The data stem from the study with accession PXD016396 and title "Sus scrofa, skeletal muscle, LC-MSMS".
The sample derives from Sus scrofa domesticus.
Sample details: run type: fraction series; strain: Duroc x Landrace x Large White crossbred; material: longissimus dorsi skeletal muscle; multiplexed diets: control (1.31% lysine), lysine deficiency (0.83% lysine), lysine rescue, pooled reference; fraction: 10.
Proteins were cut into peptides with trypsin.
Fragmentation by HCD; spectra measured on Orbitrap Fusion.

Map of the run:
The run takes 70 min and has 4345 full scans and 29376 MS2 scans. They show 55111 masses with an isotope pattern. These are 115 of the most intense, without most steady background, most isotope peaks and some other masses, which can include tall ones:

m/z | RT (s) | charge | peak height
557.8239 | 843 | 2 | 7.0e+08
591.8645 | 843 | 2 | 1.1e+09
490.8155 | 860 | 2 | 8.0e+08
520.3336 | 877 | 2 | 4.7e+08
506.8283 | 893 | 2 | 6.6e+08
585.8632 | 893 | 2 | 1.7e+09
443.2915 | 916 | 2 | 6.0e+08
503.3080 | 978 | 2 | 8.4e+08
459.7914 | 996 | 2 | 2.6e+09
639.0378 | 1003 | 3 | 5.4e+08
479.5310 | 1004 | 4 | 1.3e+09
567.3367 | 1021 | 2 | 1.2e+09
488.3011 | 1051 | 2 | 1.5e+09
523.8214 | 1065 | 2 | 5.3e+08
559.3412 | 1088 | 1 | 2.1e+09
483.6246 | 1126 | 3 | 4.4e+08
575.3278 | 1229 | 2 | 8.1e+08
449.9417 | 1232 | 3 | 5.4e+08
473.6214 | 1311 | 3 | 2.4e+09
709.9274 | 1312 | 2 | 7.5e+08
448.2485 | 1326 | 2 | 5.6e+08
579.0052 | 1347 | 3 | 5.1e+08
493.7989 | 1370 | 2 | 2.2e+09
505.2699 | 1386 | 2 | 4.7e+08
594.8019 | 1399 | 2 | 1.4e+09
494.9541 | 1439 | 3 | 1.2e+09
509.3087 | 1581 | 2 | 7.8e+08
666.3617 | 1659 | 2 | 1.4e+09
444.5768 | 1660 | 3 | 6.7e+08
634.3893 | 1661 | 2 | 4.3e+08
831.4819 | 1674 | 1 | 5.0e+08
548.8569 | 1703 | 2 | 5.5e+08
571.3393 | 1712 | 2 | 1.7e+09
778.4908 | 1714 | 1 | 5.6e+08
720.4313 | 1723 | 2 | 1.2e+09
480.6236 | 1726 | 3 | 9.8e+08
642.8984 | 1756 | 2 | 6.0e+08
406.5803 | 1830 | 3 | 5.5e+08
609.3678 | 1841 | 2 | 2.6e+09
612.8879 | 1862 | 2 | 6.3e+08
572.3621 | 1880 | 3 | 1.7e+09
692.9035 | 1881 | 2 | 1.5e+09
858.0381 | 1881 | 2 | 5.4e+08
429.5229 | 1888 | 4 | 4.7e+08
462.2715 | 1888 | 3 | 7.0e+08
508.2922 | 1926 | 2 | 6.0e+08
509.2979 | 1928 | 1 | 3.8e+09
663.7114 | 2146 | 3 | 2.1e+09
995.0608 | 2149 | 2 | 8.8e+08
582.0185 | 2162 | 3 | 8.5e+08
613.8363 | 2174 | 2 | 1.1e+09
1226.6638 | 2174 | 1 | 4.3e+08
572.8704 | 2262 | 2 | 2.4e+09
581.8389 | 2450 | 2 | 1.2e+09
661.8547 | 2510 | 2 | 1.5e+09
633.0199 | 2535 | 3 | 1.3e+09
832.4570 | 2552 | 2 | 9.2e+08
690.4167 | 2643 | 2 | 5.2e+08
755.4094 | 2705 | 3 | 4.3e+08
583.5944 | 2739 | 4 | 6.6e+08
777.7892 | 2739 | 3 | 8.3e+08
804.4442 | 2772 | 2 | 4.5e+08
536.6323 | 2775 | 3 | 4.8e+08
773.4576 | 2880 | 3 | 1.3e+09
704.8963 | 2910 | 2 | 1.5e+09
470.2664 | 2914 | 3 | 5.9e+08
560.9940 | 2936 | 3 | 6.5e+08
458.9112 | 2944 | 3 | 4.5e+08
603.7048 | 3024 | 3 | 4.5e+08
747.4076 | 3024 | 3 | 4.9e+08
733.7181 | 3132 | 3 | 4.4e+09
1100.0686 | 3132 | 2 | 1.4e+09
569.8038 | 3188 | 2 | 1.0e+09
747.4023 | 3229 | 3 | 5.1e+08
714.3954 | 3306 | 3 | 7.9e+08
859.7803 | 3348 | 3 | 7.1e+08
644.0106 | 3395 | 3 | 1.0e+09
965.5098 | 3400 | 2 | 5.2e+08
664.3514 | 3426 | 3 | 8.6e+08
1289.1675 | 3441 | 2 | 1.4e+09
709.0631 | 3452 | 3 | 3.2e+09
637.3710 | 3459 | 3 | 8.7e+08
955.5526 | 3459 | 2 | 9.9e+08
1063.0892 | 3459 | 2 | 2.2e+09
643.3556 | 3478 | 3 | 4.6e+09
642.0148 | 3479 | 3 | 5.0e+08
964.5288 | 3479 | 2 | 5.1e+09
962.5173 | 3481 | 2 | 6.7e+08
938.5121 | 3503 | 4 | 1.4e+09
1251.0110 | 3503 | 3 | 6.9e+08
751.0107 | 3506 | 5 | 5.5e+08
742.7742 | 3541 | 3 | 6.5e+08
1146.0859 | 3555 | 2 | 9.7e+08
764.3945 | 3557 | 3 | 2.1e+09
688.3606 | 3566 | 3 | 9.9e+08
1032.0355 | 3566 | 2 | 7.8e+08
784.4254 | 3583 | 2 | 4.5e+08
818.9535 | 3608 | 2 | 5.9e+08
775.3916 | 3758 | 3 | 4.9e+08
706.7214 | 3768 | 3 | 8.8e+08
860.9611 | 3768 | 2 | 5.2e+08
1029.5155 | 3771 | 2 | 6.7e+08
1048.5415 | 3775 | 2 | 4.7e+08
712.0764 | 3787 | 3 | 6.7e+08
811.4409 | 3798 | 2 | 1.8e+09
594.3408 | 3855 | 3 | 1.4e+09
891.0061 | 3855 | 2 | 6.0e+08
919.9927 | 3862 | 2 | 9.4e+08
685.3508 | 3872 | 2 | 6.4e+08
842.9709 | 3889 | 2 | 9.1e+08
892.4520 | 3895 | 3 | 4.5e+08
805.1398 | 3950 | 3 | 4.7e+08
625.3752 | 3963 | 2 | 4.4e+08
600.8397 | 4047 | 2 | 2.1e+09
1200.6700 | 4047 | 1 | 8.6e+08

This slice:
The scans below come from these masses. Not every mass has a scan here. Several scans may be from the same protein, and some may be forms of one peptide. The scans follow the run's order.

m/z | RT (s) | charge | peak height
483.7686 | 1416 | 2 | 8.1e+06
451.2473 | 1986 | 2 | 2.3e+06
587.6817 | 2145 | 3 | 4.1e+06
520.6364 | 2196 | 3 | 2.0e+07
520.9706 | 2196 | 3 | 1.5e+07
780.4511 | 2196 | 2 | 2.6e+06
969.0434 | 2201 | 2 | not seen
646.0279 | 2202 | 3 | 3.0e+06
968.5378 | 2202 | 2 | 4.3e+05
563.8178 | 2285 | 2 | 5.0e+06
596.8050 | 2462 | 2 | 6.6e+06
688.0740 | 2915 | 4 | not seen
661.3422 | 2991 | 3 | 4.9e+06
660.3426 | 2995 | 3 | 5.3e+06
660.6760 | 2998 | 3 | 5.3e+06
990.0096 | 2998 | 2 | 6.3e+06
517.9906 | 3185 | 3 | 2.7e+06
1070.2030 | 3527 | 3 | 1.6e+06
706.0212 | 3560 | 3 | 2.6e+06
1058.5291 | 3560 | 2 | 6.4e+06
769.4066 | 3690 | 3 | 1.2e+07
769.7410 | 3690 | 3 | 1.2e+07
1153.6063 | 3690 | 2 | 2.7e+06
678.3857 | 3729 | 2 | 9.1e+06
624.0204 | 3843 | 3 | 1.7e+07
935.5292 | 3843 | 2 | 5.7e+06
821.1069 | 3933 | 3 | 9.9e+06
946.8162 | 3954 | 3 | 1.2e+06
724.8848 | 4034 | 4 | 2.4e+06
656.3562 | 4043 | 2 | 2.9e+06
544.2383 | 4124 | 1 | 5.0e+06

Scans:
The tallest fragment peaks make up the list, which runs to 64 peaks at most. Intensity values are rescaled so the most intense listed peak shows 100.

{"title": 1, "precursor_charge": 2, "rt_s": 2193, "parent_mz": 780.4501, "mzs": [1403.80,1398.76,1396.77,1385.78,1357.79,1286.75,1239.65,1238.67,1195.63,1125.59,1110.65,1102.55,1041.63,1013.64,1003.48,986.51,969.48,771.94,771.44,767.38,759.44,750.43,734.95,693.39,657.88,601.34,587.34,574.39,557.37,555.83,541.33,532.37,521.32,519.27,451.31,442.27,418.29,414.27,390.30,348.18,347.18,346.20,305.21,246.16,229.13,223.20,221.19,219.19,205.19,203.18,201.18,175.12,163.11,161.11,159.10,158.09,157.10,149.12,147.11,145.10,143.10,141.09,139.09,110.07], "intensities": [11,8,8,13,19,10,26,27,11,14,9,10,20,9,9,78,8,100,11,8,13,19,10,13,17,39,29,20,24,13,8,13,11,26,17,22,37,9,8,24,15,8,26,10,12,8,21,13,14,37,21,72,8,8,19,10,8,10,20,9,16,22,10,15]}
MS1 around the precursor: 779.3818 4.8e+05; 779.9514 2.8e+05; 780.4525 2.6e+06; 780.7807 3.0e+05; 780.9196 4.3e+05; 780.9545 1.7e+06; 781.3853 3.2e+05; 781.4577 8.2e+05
Matched peaks:
158.09  y1-NH3
175.12  y1
229.13  y2-NH3
246.16  y2
390.30  a1
418.29  b1
519.27  y4
521.32  b7++
557.37  b2-NH3
574.39  b2
601.34  b8++
657.88  b9++
693.39  b10++
771.44  precursor-H2O++
771.94  precursor-NH3++
969.48  y9-NH3
986.51  y9
1013.64  a7
1041.63  b7
1125.59  y10-NH3
1357.79  a10
1385.78  b10
Proposed sequence: [iTRAQ8plex]-LRPALGEC[Carbamidomethyl]LAR
Estimated confidence: firm, 99%
From: Ryanodine receptor 1 (RYR1, P16960)

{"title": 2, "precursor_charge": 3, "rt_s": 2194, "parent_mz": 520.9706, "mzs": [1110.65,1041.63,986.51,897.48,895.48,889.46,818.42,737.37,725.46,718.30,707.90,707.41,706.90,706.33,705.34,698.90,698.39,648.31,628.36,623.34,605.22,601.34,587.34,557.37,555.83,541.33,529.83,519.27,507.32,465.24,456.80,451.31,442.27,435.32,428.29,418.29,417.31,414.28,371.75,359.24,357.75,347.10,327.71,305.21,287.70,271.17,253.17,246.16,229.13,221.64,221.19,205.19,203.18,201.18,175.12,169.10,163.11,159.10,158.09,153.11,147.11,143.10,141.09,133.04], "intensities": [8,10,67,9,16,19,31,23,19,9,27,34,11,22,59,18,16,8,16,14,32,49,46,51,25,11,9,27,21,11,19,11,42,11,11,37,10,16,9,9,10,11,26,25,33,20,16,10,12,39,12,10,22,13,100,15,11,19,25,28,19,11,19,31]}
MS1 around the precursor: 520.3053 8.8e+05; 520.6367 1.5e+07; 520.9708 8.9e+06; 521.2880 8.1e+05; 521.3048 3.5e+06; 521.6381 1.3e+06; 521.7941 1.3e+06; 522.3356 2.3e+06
Matched peaks:
133.04  Imm-C(cam)
158.09  y1-NH3
169.10  internal PA
175.12  y1
229.13  y2-NH3
246.16  y2
287.70  b2++
327.71  b3-NH3++
347.10  internal GEC[Carbamidomethyl]
359.24  y3
371.75  b4++
418.29  b1
428.29  b5++
456.80  b6++
519.27  y4
557.37  b2-NH3
601.34  b8++
648.31  y5
705.34  y6
725.46  b4-NH3
818.42  y7
889.46  y8
986.51  y9
1041.63  b7
Proposed sequence: [iTRAQ8plex]-LRPALGEC[Carbamidomethyl]LAR via the M+1 peak
Estimated confidence: firm, 99%
From: Ryanodine receptor 1 (RYR1, P16960)

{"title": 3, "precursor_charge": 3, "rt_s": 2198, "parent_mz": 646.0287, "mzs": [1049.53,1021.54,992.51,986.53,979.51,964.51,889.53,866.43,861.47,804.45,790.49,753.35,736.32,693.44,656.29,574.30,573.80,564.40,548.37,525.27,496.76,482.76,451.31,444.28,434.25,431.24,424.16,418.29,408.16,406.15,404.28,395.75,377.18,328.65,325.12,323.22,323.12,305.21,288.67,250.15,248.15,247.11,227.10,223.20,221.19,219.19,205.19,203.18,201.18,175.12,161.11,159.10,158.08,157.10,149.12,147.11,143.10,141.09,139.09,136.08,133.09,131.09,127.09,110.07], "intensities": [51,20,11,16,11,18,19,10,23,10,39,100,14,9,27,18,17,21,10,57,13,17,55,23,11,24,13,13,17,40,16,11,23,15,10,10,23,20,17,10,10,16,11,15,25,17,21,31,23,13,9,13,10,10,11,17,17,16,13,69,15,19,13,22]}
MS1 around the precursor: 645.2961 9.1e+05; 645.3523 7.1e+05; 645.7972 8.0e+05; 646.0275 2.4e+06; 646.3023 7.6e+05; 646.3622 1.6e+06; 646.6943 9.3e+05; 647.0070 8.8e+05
Matched peaks:
288.67  b2++
395.75  y4++
431.24  b5++
444.28  y5++
451.31  y1
496.76  b6++
525.27  b7++
564.40  y2
573.80  b8++
574.30  b8++ isotope
693.44  y3
790.49  y4
804.45  b4
861.47  b5
964.51  a6
992.51  b6
1021.54  a7
1049.53  b7
Proposed sequence: [iTRAQ8plex]-RDVEGMGPPEIK[iTRAQ8plex]
Estimated confidence: firm, 99%
From: Ryanodine receptor 1 (RYR1, P16960)

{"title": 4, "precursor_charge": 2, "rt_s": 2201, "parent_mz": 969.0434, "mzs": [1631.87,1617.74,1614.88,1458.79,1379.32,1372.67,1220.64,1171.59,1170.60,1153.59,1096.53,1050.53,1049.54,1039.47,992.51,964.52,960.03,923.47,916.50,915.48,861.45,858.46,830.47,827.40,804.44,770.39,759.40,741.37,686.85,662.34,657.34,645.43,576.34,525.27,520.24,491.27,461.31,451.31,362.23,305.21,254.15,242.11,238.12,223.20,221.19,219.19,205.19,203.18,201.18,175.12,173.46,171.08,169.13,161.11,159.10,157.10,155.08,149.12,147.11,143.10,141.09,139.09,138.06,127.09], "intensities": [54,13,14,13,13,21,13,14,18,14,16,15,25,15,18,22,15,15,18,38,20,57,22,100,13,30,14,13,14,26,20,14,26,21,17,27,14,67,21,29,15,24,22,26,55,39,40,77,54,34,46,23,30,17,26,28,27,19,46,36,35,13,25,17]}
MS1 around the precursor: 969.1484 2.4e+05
Matched peaks:
451.31  y1
461.31  b1
525.27  b7++
576.34  b2
686.85  b10++
804.44  b4
960.03  precursor-NH3++
964.52  a6
992.51  b6
1049.54  b7
1372.67  b10
Proposed sequence: [iTRAQ8plex]-RDVEGMGPPEIK[iTRAQ8plex] via the M+1 peak
Estimated confidence: tentative, 60%
From: Ryanodine receptor 1 (RYR1, P16960), if the peptide is right

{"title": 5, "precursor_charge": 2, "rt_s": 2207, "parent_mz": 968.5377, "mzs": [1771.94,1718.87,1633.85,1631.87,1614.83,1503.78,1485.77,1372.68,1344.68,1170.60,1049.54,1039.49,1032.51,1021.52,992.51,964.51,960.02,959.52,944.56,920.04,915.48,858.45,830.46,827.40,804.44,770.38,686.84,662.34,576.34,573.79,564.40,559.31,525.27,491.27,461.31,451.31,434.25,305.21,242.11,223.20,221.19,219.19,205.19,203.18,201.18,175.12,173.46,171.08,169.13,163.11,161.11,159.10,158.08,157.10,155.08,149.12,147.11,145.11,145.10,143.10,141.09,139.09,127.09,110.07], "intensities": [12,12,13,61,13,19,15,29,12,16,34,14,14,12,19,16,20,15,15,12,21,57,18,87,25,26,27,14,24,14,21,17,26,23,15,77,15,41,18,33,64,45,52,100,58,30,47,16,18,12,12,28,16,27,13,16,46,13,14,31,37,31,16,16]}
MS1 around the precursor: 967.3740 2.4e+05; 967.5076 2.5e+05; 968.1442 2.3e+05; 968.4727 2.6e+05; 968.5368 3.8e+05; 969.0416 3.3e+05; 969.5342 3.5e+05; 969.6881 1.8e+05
Same neutral mass as scan 3, in a different charge state and at about the same time. Recurring here: scan 3's b4, b6, b7, b7++, b8++, y1 and y2.
Matched peaks:
451.31  y1
461.31  b1
525.27  b7++
559.31  b2-NH3
564.40  y2
573.79  b8++
576.34  b2
686.84  b10++
804.44  b4
944.56  y6
959.52  precursor-H2O++
960.02  precursor-NH3++
964.51  a6
992.51  b6
1032.51  b7-NH3
1049.54  b7
1344.68  a10
1372.68  b10
1485.77  b11
Proposed sequence: [iTRAQ8plex]-RDVEGMGPPEIK[iTRAQ8plex]
Estimated confidence: firm, 99%
From: Ryanodine receptor 1 (RYR1, P16960)

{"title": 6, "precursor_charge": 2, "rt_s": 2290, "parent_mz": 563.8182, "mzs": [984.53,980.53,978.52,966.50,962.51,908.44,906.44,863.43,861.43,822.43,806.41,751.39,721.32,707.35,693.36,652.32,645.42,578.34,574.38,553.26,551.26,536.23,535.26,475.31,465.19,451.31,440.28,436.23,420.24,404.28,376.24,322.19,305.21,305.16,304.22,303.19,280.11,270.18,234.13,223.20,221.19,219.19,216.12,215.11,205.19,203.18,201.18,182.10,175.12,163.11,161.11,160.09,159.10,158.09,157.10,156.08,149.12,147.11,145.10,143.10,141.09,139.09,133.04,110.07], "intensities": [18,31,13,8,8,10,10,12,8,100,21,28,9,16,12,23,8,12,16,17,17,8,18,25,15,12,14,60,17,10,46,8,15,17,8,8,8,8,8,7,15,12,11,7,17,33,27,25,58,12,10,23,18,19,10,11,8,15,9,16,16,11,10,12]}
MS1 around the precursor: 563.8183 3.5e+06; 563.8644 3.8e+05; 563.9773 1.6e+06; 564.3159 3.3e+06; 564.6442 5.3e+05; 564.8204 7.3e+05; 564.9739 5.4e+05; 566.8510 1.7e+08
Matched peaks:
133.04  Imm-C(cam)
158.09  y1-NH3
175.12  y1
270.18  internal VVA
305.16  y2-NH3
322.19  y2
465.19  y3-NH3
475.31  b2
536.23  y4-NH3
553.26  y4
574.38  b3
645.42  b4
652.32  y5
751.39  y6
Proposed sequence: [iTRAQ8plex]-AVVAC[Carbamidomethyl]FR
Estimated confidence: firm, 99%
From: Ryanodine receptor 1 (RYR1, P16960)

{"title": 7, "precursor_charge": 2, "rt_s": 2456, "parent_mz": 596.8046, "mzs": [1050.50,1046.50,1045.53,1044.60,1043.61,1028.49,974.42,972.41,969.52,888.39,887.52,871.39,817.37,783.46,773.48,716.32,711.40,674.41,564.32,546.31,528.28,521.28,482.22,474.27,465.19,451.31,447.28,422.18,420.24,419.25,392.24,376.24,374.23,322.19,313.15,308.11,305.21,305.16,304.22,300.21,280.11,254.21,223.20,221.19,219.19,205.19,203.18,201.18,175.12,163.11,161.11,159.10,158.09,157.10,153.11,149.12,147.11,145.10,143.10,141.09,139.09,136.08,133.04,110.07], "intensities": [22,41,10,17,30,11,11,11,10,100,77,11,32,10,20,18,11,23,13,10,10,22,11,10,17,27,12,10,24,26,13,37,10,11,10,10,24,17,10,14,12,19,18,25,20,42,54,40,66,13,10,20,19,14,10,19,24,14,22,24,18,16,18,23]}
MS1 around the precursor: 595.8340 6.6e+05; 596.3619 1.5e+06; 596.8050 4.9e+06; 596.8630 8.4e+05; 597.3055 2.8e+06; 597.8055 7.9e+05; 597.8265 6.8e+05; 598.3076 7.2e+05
Matched peaks:
133.04  Imm-C(cam)
158.09  y1-NH3
175.12  y1
305.16  y2-NH3
322.19  y2
465.19  y3-NH3
482.22  y3
546.31  b3-H2O
711.40  b4
716.32  y5
817.37  y6
Proposed sequence: [iTRAQ8plex]-ATSFC[Carbamidomethyl]FR
Estimated confidence: firm, 99%
From: Ryanodine receptor 1 (RYR1, P16960)

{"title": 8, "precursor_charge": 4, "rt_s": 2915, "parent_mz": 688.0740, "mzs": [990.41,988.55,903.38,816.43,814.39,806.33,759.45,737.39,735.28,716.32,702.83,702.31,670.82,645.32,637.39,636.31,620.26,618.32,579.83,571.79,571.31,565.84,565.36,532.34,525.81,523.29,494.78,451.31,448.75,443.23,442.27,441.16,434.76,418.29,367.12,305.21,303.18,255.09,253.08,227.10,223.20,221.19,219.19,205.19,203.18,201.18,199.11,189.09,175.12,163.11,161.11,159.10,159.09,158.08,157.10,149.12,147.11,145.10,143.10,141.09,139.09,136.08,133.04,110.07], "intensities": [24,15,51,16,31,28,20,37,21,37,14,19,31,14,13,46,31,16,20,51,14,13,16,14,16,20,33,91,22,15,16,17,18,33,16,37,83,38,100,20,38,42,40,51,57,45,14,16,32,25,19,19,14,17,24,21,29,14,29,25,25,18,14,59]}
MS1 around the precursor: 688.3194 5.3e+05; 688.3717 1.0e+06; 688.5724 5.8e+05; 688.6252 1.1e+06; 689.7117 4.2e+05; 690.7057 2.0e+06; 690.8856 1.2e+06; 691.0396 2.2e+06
Matched peaks:
110.07  Imm-H
133.04  Imm-C(cam)
175.12  y1
303.18  y2
418.29  b1
448.75  b5++
565.36  b2
571.79  b7++
620.26  y5
636.31  b8++
716.32  b9++
735.28  y6
759.45  b4
806.33  y7
814.39  b11-H2O++
903.38  y8
990.41  y9
Proposed sequence: [iTRAQ8plex]-LFHGHMDEC[Carbamidomethyl]LTISPADSDDQR via the M+1 peak
Estimated confidence: firm, 99%
From: Ryanodine receptor 1 (RYR1, P16960)

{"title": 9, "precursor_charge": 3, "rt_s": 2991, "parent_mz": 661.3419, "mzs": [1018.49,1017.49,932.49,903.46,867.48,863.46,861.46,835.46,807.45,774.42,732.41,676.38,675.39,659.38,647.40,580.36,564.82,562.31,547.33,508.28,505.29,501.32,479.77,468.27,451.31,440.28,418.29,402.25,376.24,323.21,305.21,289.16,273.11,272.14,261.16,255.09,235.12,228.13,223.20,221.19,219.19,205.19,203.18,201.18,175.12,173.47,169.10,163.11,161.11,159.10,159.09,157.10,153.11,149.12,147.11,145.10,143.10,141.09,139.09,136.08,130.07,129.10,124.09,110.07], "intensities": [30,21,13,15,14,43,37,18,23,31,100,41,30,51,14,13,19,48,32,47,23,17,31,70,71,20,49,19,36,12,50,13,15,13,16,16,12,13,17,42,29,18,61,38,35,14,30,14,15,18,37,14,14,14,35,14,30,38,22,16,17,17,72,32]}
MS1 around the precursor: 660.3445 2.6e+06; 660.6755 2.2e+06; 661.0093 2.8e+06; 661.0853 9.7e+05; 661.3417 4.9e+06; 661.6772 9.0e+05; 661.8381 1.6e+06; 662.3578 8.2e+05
Matched peaks:
175.12  y1
228.13  internal GLG
272.14  y2-NH3
289.16  y2
376.24  b1
402.25  y3
501.32  y4
505.29  b2
562.31  b3
647.40  a4
659.38  y6
675.39  b4
732.41  b5
774.42  y7
835.46  a6
863.46  b6
903.46  y8
1017.49  y9
1018.49  y9 isotope
Proposed sequence: [iTRAQ8plex]-AEGLGMVNEDGTVINR via the M+3 peak
Estimated confidence: good, 95%
From: Ryanodine receptor 1 (RYR1, P16960)

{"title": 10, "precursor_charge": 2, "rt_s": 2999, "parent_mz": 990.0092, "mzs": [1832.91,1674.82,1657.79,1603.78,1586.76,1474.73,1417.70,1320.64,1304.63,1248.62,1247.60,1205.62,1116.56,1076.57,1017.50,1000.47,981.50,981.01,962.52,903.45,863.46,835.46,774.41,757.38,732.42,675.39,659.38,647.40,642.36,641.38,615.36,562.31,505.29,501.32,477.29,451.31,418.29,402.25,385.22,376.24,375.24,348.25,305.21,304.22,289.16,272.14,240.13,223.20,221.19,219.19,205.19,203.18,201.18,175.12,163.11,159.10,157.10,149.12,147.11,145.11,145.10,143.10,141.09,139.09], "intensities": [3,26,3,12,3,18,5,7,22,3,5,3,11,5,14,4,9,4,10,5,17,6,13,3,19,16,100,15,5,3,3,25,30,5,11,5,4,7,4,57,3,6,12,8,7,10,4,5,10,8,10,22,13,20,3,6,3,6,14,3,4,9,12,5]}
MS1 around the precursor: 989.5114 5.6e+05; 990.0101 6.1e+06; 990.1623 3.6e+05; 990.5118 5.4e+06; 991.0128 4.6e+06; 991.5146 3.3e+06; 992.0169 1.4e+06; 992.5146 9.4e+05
Matched peaks:
175.12  y1
272.14  y2-NH3
289.16  y2
348.25  a1
376.24  b1
385.22  y3-NH3
402.25  y3
477.29  a2
501.32  y4
505.29  b2
562.31  b3
641.38  y6-H2O
642.36  y6-NH3
647.40  a4
659.38  y6
675.39  b4
732.42  b5
757.38  y7-NH3
774.41  y7
835.46  a6
863.46  b6
903.45  y8
962.52  b7
981.01  precursor-H2O++
981.50  precursor-NH3++
1000.47  y9-NH3
1017.50  y9
1076.57  b8
1116.56  y10
1205.62  b9
1247.60  y11
1304.63  y12
1320.64  b10
1417.70  y13
1474.73  y14
1586.76  y15-NH3
1603.78  y15
Proposed sequence: [iTRAQ8plex]-AEGLGMVNEDGTVINR
Estimated confidence: firm, 99%
From: Ryanodine receptor 1 (RYR1, P16960)

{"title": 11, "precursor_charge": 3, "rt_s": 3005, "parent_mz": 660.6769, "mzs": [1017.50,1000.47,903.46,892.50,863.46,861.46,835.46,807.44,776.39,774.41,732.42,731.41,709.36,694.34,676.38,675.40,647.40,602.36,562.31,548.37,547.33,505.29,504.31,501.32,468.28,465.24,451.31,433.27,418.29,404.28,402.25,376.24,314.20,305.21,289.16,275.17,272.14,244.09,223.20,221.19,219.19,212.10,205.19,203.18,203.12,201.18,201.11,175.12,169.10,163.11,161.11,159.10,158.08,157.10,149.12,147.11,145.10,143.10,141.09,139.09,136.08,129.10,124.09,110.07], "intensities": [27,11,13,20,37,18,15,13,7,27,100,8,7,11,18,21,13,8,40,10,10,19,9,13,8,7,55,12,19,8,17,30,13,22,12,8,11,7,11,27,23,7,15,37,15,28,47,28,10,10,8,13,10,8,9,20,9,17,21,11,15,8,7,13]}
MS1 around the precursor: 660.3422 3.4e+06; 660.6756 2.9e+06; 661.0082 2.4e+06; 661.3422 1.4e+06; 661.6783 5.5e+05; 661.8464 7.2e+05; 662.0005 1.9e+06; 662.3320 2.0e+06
Matched peaks:
175.12  y1
272.14  y2-NH3
289.16  y2
376.24  b1
402.25  y3
501.32  y4
505.29  b2
562.31  b3
602.36  y5
647.40  a4
675.40  b4
709.36  y13++
732.42  b5
774.41  y7
835.46  a6
863.46  b6
903.46  y8
1000.47  y9-NH3
1017.50  y9
Proposed sequence: [iTRAQ8plex]-AEGLGMVNEDGTVINR via the M+1 peak
Estimated confidence: firm, 99%
From: Ryanodine receptor 1 (RYR1, P16960)

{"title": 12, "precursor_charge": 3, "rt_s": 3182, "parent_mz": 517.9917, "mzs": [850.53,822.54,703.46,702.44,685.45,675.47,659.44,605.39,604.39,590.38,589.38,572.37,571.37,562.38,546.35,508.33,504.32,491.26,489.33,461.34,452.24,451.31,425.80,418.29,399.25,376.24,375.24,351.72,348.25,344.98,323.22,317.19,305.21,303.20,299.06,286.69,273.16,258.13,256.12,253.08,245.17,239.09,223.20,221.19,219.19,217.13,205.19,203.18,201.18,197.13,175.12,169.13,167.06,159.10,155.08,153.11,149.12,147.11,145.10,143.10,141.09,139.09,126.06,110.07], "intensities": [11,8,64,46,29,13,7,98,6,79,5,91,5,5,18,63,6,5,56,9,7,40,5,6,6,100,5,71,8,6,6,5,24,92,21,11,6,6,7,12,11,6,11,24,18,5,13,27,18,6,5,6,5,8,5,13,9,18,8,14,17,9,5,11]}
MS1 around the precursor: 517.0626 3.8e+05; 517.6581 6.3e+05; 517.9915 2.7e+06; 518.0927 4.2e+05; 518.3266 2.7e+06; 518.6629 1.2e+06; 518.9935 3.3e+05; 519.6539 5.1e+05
Matched peaks:
155.08  internal PG
303.20  y3++
348.25  a1
351.72  y4++
376.24  b1
451.31  y1
489.33  b2
508.33  y2
562.38  a3
572.37  b3-H2O
590.38  b3
605.39  y3
675.47  a4
685.45  b4-H2O
702.44  y4
703.46  b4
822.54  a5
850.53  b5
Proposed sequence: [iTRAQ8plex]-AITLFPPGK[iTRAQ8plex]
Estimated confidence: firm, 99%
From: Ryanodine receptor 1 (RYR1, P16960)

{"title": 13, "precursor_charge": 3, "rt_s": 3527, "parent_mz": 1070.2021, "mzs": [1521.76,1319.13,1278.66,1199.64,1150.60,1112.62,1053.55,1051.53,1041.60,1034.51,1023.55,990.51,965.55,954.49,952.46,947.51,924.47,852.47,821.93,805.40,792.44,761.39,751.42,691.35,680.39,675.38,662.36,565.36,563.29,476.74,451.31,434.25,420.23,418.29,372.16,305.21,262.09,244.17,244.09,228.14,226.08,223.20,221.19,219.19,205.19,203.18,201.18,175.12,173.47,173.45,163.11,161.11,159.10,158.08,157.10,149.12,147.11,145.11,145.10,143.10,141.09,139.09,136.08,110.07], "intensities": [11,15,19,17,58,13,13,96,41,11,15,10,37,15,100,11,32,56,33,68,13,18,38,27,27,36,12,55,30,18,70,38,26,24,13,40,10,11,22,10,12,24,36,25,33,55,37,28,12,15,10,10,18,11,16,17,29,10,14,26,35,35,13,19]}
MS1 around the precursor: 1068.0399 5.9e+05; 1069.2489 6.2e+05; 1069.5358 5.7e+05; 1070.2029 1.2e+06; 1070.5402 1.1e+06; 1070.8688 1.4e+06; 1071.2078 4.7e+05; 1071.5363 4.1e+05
Matched peaks:
244.09  internal NE
434.25  b1
451.31  y1
563.29  b2
565.36  y2
680.39  y3
691.35  b3
751.42  y4
805.40  b4
852.47  y5
924.47  a5
952.46  b5
965.55  y6
1034.51  b6-NH3
1051.53  b6
1112.62  y7
1150.60  b7
1199.64  y8
1278.66  b8
1521.76  b10
Proposed sequence: [iTRAQ8plex]-EEQNFVVQNEINNM[Oxidation]SFLTADNK[iTRAQ8plex]
Estimated confidence: firm, 99%
From: Ryanodine receptor 1 (RYR1, P16960)

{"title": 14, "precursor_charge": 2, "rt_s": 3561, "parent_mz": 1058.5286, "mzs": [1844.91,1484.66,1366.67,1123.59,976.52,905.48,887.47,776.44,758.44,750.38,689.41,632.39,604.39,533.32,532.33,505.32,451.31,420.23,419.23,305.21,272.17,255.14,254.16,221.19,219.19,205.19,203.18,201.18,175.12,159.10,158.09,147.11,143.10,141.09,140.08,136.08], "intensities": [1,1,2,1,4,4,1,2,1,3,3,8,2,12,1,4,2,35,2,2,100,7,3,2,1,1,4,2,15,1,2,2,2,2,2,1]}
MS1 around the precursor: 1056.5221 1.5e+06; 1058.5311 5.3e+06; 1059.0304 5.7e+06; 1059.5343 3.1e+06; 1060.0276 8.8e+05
Matched peaks:
136.08  Imm-Y
158.09  y1-NH3
175.12  y1
254.16  y2-H2O
255.14  y2-NH3
272.17  y2
420.23  b1
505.32  a2
533.32  b2
604.39  a3
632.39  b3
689.41  b4
750.38  y6
758.44  b5-H2O
776.44  b5
887.47  b6-H2O
905.48  b6
976.52  b7
1123.59  b8
1366.67  b10
1484.66  y13
1844.91  b14
Proposed sequence: [iTRAQ8plex]-DIVGSEAFQDYVTDPR
Estimated confidence: firm, 99%
From: Ryanodine receptor 1 (RYR1, P16960)

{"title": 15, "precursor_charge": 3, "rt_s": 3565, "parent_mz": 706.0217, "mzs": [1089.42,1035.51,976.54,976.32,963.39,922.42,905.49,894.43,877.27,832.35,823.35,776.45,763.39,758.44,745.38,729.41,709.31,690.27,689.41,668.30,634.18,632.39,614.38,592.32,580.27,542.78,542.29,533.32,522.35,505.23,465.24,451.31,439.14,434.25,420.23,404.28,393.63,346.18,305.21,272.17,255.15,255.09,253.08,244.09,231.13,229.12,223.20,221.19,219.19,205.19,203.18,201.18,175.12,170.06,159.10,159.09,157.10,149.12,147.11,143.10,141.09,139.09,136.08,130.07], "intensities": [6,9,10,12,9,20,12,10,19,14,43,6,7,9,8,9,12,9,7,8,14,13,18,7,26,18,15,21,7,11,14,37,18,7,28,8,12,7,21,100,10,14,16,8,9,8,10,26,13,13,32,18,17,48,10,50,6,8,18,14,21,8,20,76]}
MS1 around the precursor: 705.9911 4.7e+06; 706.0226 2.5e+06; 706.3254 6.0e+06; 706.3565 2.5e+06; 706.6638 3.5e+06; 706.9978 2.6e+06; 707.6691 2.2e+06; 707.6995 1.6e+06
The same neutral mass as scan 14, in a different charge state and at about the same time. The peaks in common include that scan's b2, b3, b4, b5, b6, b7, y1 and y2.
Matched peaks:
136.08  Imm-Y
175.12  y1
255.15  y2-NH3
272.17  y2
420.23  b1
533.32  b2
614.38  b3-H2O
632.39  b3
689.41  b4
758.44  b5-H2O
776.45  b5
905.49  b6
976.54  b7
Proposed sequence: [iTRAQ8plex]-DIVGSEAFQDYVTDPR
Estimated confidence: firm, 99%
From: Ryanodine receptor 1 (RYR1, P16960)

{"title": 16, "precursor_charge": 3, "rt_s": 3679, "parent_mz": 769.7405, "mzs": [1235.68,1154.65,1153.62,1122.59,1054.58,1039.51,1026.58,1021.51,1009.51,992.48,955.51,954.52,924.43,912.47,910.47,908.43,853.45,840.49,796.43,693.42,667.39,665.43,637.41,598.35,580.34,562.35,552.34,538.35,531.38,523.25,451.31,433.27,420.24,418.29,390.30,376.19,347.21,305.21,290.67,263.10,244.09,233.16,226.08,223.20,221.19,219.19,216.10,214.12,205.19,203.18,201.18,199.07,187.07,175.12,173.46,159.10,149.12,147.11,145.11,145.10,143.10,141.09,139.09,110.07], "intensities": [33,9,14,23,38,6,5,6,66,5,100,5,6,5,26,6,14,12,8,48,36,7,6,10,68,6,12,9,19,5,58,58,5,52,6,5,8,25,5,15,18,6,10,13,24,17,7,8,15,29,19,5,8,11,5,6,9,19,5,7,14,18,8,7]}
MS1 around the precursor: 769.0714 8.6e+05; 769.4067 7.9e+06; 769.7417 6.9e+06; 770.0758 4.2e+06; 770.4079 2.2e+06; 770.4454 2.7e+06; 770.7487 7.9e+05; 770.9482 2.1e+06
Matched peaks:
187.07  internal EG
214.12  internal VN
216.10  internal NE-CO
226.08  internal NE-H2O
244.09  internal NE
263.10  internal FD
376.19  internal IFD
433.27  b1
451.31  y1
523.25  internal FIFD
552.34  a2
562.35  y2-H2O
580.34  b2
665.43  a3
667.39  y3
693.42  b3
796.43  y4
840.49  b4
853.45  y5
910.47  y6
955.51  b5
1021.51  y7-H2O
1026.58  a6
1039.51  y7
1054.58  b6
Proposed sequence: [iTRAQ8plex]-QFIFDVVNEGGESEK[iTRAQ8plex] via the M+1 peak
Estimated confidence: good, 95%
From: Ryanodine receptor 1 (RYR1, P16960)

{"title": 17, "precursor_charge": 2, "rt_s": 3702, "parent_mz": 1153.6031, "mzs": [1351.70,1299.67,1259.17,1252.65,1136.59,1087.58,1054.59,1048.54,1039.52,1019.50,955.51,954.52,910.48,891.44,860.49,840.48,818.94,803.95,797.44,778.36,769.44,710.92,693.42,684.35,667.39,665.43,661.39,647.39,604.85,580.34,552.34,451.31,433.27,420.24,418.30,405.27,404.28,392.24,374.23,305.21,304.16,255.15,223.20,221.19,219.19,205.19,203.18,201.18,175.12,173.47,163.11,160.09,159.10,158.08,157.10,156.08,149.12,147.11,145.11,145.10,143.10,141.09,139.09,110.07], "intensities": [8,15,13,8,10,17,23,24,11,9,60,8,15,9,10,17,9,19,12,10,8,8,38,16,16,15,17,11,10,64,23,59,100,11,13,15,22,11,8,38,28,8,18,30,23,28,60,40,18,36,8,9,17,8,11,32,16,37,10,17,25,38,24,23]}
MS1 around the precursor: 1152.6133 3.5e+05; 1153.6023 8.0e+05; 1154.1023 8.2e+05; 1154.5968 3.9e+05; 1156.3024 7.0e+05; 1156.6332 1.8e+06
Matched peaks:
405.27  a1
433.27  b1
451.31  y1
552.34  a2
580.34  b2
665.43  a3
667.39  y3
693.42  b3
840.48  b4
910.48  y6
955.51  b5
1039.52  y7
1054.59  b6
1252.65  y9
1351.70  y10
Proposed sequence: [iTRAQ8plex]-QFIFDVVNEGGESEK[iTRAQ8plex]
Estimated confidence: firm, 99%
From: Ryanodine receptor 1 (RYR1, P16960)

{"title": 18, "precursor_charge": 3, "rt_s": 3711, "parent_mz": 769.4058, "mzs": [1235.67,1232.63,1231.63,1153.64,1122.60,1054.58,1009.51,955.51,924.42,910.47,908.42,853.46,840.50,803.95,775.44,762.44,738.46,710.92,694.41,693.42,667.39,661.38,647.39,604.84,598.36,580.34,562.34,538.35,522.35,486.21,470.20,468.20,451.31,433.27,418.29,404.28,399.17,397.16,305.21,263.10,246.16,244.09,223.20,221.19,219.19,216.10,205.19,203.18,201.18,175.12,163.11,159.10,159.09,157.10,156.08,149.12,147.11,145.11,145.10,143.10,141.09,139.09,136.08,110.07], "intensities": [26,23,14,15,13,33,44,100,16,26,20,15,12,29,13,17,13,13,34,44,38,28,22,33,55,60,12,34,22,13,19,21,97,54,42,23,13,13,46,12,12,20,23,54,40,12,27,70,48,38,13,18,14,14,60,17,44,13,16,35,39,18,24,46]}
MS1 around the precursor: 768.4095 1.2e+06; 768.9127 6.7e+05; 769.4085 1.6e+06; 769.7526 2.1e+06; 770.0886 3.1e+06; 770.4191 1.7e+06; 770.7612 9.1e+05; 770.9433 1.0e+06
Same neutral mass as scan 17, in a different charge state and at about the same time. The peaks in common include that scan's b2, b3, b4, b5, b6, y1, y3 and y6.
Matched peaks:
244.09  internal EGG
433.27  b1
451.31  y1
562.34  y2-H2O
580.34  b2
667.39  y3
693.42  b3
840.50  b4
853.46  y5
910.47  y6
955.51  b5
1054.58  b6
1153.64  b7
Proposed sequence: [iTRAQ8plex]-QFIFDVVNEGGESEK[iTRAQ8plex]
Estimated confidence: firm, 99%
From: Ryanodine receptor 1 (RYR1, P16960)

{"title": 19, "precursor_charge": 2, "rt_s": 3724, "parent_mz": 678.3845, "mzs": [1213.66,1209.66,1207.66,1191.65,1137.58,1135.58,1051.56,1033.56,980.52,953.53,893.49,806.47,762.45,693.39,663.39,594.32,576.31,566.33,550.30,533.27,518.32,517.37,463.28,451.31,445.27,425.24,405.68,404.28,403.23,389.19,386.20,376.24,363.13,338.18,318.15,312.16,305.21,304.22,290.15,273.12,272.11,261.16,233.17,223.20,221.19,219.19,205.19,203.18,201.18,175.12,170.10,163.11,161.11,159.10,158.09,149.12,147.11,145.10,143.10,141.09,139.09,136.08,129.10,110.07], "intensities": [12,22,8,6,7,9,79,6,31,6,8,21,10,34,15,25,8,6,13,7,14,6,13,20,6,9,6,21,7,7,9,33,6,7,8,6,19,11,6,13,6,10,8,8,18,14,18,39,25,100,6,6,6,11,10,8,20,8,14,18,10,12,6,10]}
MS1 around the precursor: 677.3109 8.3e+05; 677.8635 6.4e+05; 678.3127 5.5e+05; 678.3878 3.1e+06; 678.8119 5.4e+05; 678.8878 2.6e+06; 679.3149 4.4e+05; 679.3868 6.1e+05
Matched peaks:
158.09  y1-NH3
175.12  y1
233.17  internal LF-CO
261.16  internal LF
273.12  y2-NH3
290.15  y2
318.15  internal SMV
376.24  b1
386.20  y3-NH3
403.23  y3
445.27  b2-H2O
463.28  b2
533.27  y4-NH3
550.30  y4
566.33  a3
576.31  b3-H2O
594.32  b3
663.39  y5
693.39  b4
762.45  y6
806.47  b5
893.49  y7
953.53  b6
980.52  y8
Proposed sequence: [iTRAQ8plex]-ASMVLFLDR
Estimated confidence: firm, 99%
From: Ryanodine receptor 1 (RYR1, P16960)

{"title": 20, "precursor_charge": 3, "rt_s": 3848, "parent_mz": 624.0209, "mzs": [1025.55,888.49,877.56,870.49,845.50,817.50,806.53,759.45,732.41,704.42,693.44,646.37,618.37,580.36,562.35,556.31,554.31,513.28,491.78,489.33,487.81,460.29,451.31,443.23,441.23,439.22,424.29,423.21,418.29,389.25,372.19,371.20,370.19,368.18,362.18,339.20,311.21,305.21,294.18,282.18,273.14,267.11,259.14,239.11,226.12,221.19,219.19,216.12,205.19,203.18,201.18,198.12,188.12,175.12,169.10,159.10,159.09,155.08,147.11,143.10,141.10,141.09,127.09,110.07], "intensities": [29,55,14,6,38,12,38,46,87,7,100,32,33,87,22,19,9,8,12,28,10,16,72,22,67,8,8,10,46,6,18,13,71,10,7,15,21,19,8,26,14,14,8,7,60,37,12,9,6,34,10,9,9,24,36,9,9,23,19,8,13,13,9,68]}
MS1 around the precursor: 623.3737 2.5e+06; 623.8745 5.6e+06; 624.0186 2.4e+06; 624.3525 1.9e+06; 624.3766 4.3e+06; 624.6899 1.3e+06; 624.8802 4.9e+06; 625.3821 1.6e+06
Matched peaks:
110.07  Imm-H
159.09  Imm-W
175.12  y1
259.14  y2-NH3
389.25  y3
418.29  b1
460.29  y4
489.33  b2
491.78  b6++
513.28  y8++
556.31  b7++
618.37  b3
646.37  y5
704.42  a4
732.41  b4
759.45  y6
817.50  a5
845.50  b5
870.49  y7-H2O
888.49  y7
1025.55  y8
Proposed sequence: [iTRAQ8plex]-LAENIHELWALTR
Estimated confidence: firm, 99%
From: Ryanodine receptor 1 (RYR1, P16960)

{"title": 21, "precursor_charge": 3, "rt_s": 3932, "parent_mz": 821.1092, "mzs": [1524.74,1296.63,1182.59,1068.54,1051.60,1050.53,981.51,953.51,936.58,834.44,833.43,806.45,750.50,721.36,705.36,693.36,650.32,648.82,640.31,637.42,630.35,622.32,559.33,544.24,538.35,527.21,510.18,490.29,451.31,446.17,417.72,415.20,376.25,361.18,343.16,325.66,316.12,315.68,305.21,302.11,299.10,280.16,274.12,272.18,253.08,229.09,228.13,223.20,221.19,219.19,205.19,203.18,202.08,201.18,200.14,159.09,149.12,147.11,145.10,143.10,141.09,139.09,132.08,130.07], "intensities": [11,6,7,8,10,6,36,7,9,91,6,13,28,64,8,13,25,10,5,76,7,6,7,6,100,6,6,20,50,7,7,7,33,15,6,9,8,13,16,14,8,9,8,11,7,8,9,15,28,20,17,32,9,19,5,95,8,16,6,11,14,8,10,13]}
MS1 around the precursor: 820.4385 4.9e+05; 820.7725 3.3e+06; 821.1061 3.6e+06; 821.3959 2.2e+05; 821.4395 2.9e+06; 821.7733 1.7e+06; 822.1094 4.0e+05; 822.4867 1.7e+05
Matched peaks:
159.09  Imm-W
202.08  internal SN
228.13  internal NL
229.09  internal NN
274.12  internal DW-CO
302.11  internal DW
316.12  internal SNN
343.16  internal NLD
376.25  b1
415.20  internal LDW
451.31  y1
490.29  b2
538.35  y2
622.32  a3
637.42  y3
650.32  b3
693.36  a4
721.36  b4
750.50  y4
806.45  a5
834.44  b5
936.58  y5
953.51  a6
981.51  b6
1050.53  b7-H2O
1051.60  y6
1068.54  b7
1182.59  b8
1296.63  b9
1524.74  b11
Proposed sequence: [iTRAQ8plex]-ANC[Carbamidomethyl]ALFSNNLDWLVSK[iTRAQ8plex] via the M+1 peak
Estimated confidence: firm, 99%
From: Ryanodine receptor 1 (RYR1, P16960)

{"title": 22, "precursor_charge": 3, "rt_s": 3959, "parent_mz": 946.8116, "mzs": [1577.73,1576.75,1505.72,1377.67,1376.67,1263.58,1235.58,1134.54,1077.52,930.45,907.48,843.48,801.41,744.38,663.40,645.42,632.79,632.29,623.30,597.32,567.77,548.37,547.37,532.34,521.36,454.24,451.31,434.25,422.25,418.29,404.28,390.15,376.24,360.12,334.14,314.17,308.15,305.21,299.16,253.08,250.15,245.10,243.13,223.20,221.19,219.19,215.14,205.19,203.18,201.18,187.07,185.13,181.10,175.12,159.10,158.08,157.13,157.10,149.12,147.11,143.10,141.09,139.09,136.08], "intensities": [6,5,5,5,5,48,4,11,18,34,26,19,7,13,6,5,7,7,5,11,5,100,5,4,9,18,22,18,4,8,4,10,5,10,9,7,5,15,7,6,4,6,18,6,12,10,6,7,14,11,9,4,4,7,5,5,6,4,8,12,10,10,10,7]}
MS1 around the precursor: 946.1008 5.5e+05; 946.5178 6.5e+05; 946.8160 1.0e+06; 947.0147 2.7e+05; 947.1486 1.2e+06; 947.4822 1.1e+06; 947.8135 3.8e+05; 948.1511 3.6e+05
Matched peaks:
136.08  Imm-Y
157.13  internal AI-CO
185.13  internal AI
187.07  internal GE
215.14  internal EI-CO
243.13  internal EI
245.10  internal PM[Oxidation]
314.17  internal IEA
334.14  internal FGE
360.12  internal PM[Oxidation]D
422.25  y5-CH4SO++
434.25  b1
451.31  y1
454.24  y5++
548.37  y2
597.32  b2
663.40  y3
744.38  b3
801.41  b4
843.48  y5-CH4SO
907.48  y5
930.45  b5
1077.52  b6
1134.54  b7
1263.58  b8
1376.67  b9
1377.67  b9 isotope
1576.75  b11
Proposed sequence: [iTRAQ8plex]-EYFGEFGEIEAIELPM[Oxidation]DPK[iTRAQ8plex]
Estimated confidence: firm, 99%
From: Heterogeneous nuclear ribonucleoprotein A/B (A0A8D0PR12)

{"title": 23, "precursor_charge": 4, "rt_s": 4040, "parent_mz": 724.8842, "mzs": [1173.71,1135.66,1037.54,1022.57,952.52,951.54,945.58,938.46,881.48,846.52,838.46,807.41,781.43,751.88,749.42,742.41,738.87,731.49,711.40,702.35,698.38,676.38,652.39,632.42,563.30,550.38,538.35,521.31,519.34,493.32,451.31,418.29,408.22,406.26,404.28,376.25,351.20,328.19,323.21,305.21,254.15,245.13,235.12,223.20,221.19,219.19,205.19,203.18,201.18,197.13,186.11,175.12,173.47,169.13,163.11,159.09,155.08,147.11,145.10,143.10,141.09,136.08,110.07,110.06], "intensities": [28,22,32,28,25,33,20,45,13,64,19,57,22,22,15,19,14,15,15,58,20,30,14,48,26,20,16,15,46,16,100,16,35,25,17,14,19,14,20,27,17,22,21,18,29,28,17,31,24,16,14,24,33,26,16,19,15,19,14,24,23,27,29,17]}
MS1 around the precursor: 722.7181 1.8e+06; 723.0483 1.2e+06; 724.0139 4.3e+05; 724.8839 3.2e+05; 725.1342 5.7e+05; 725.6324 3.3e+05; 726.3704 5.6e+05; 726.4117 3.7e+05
Matched peaks:
110.07  Imm-H
376.25  b1
451.31  y1
538.35  y2
563.30  b8-H2O++
702.35  b10++
751.88  b11++
781.43  y5
838.46  y6
951.54  y7
Proposed sequence: [iTRAQ8plex]-ALGMHETVMEVMVNVLGGGESK[iTRAQ8plex]
Estimated confidence: good, 90%
From: Ryanodine receptor 1 (RYR1, P16960)

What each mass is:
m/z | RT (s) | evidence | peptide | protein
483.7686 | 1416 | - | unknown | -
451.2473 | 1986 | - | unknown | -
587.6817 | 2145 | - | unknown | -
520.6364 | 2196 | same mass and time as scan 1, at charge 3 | [iTRAQ8plex]-LRPALGEC[Carbamidomethyl]LAR | RYR1
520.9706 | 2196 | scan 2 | [iTRAQ8plex]-LRPALGEC[Carbamidomethyl]LAR via the M+1 peak | RYR1
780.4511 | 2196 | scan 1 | [iTRAQ8plex]-LRPALGEC[Carbamidomethyl]LAR | RYR1
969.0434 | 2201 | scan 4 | [iTRAQ8plex]-RDVEGMGPPEIK[iTRAQ8plex] via the M+1 peak (uncertain) | RYR1, if the peptide is right
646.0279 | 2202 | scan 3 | [iTRAQ8plex]-RDVEGMGPPEIK[iTRAQ8plex] | RYR1
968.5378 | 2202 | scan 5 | [iTRAQ8plex]-RDVEGMGPPEIK[iTRAQ8plex] | RYR1
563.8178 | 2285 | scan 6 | [iTRAQ8plex]-AVVAC[Carbamidomethyl]FR | RYR1
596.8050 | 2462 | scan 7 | [iTRAQ8plex]-ATSFC[Carbamidomethyl]FR | RYR1
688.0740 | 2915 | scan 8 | [iTRAQ8plex]-LFHGHMDEC[Carbamidomethyl]LTISPADSDDQR via the M+1 peak | RYR1
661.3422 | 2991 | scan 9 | [iTRAQ8plex]-AEGLGMVNEDGTVINR via the M+3 peak | RYR1
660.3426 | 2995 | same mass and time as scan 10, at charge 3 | [iTRAQ8plex]-AEGLGMVNEDGTVINR | RYR1
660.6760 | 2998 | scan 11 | [iTRAQ8plex]-AEGLGMVNEDGTVINR via the M+1 peak | RYR1
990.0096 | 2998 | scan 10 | [iTRAQ8plex]-AEGLGMVNEDGTVINR | RYR1
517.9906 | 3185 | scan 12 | [iTRAQ8plex]-AITLFPPGK[iTRAQ8plex] | RYR1
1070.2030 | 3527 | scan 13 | [iTRAQ8plex]-EEQNFVVQNEINNM[Oxidation]SFLTADNK[iTRAQ8plex] | RYR1
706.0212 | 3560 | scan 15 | [iTRAQ8plex]-DIVGSEAFQDYVTDPR | RYR1
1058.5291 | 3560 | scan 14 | [iTRAQ8plex]-DIVGSEAFQDYVTDPR | RYR1
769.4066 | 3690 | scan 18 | [iTRAQ8plex]-QFIFDVVNEGGESEK[iTRAQ8plex] | RYR1
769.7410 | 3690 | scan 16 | [iTRAQ8plex]-QFIFDVVNEGGESEK[iTRAQ8plex] via the M+1 peak | RYR1
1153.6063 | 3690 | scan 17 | [iTRAQ8plex]-QFIFDVVNEGGESEK[iTRAQ8plex] | RYR1
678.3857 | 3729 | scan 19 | [iTRAQ8plex]-ASMVLFLDR | RYR1
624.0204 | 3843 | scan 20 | [iTRAQ8plex]-LAENIHELWALTR | RYR1
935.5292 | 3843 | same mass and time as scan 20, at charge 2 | [iTRAQ8plex]-LAENIHELWALTR | RYR1
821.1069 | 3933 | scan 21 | [iTRAQ8plex]-ANC[Carbamidomethyl]ALFSNNLDWLVSK[iTRAQ8plex] via the M+1 peak | RYR1
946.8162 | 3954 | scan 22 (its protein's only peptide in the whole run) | [iTRAQ8plex]-EYFGEFGEIEAIELPM[Oxidation]DPK[iTRAQ8plex] | Heterogeneous nuclear ribonucleoprotein A/B (A0A8D0PR12) (rests on one peptide)
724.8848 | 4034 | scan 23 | [iTRAQ8plex]-ALGMHETVMEVMVNVLGGGESK[iTRAQ8plex] | RYR1
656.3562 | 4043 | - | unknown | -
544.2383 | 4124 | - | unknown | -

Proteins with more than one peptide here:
- Scans 1, 2, 3, 5, 6, 7, 8, 9, 10, 11, 12, 13, 14, 15, 16, 17, 18, 19, 20, 21 and 23: 14 peptides of Ryanodine receptor 1 (RYR1, P16960). These scans cover residues 222-242, 311-317, 329-340, 535-550, 874-886, 1744-1752, 2201-2222, 2501-2509, 3187-3197, 3455-3476, 3627-3633, 3848-3863, 4065-4080 and 4211-4225 of its 5035 residues. Scan 4 may belong here too.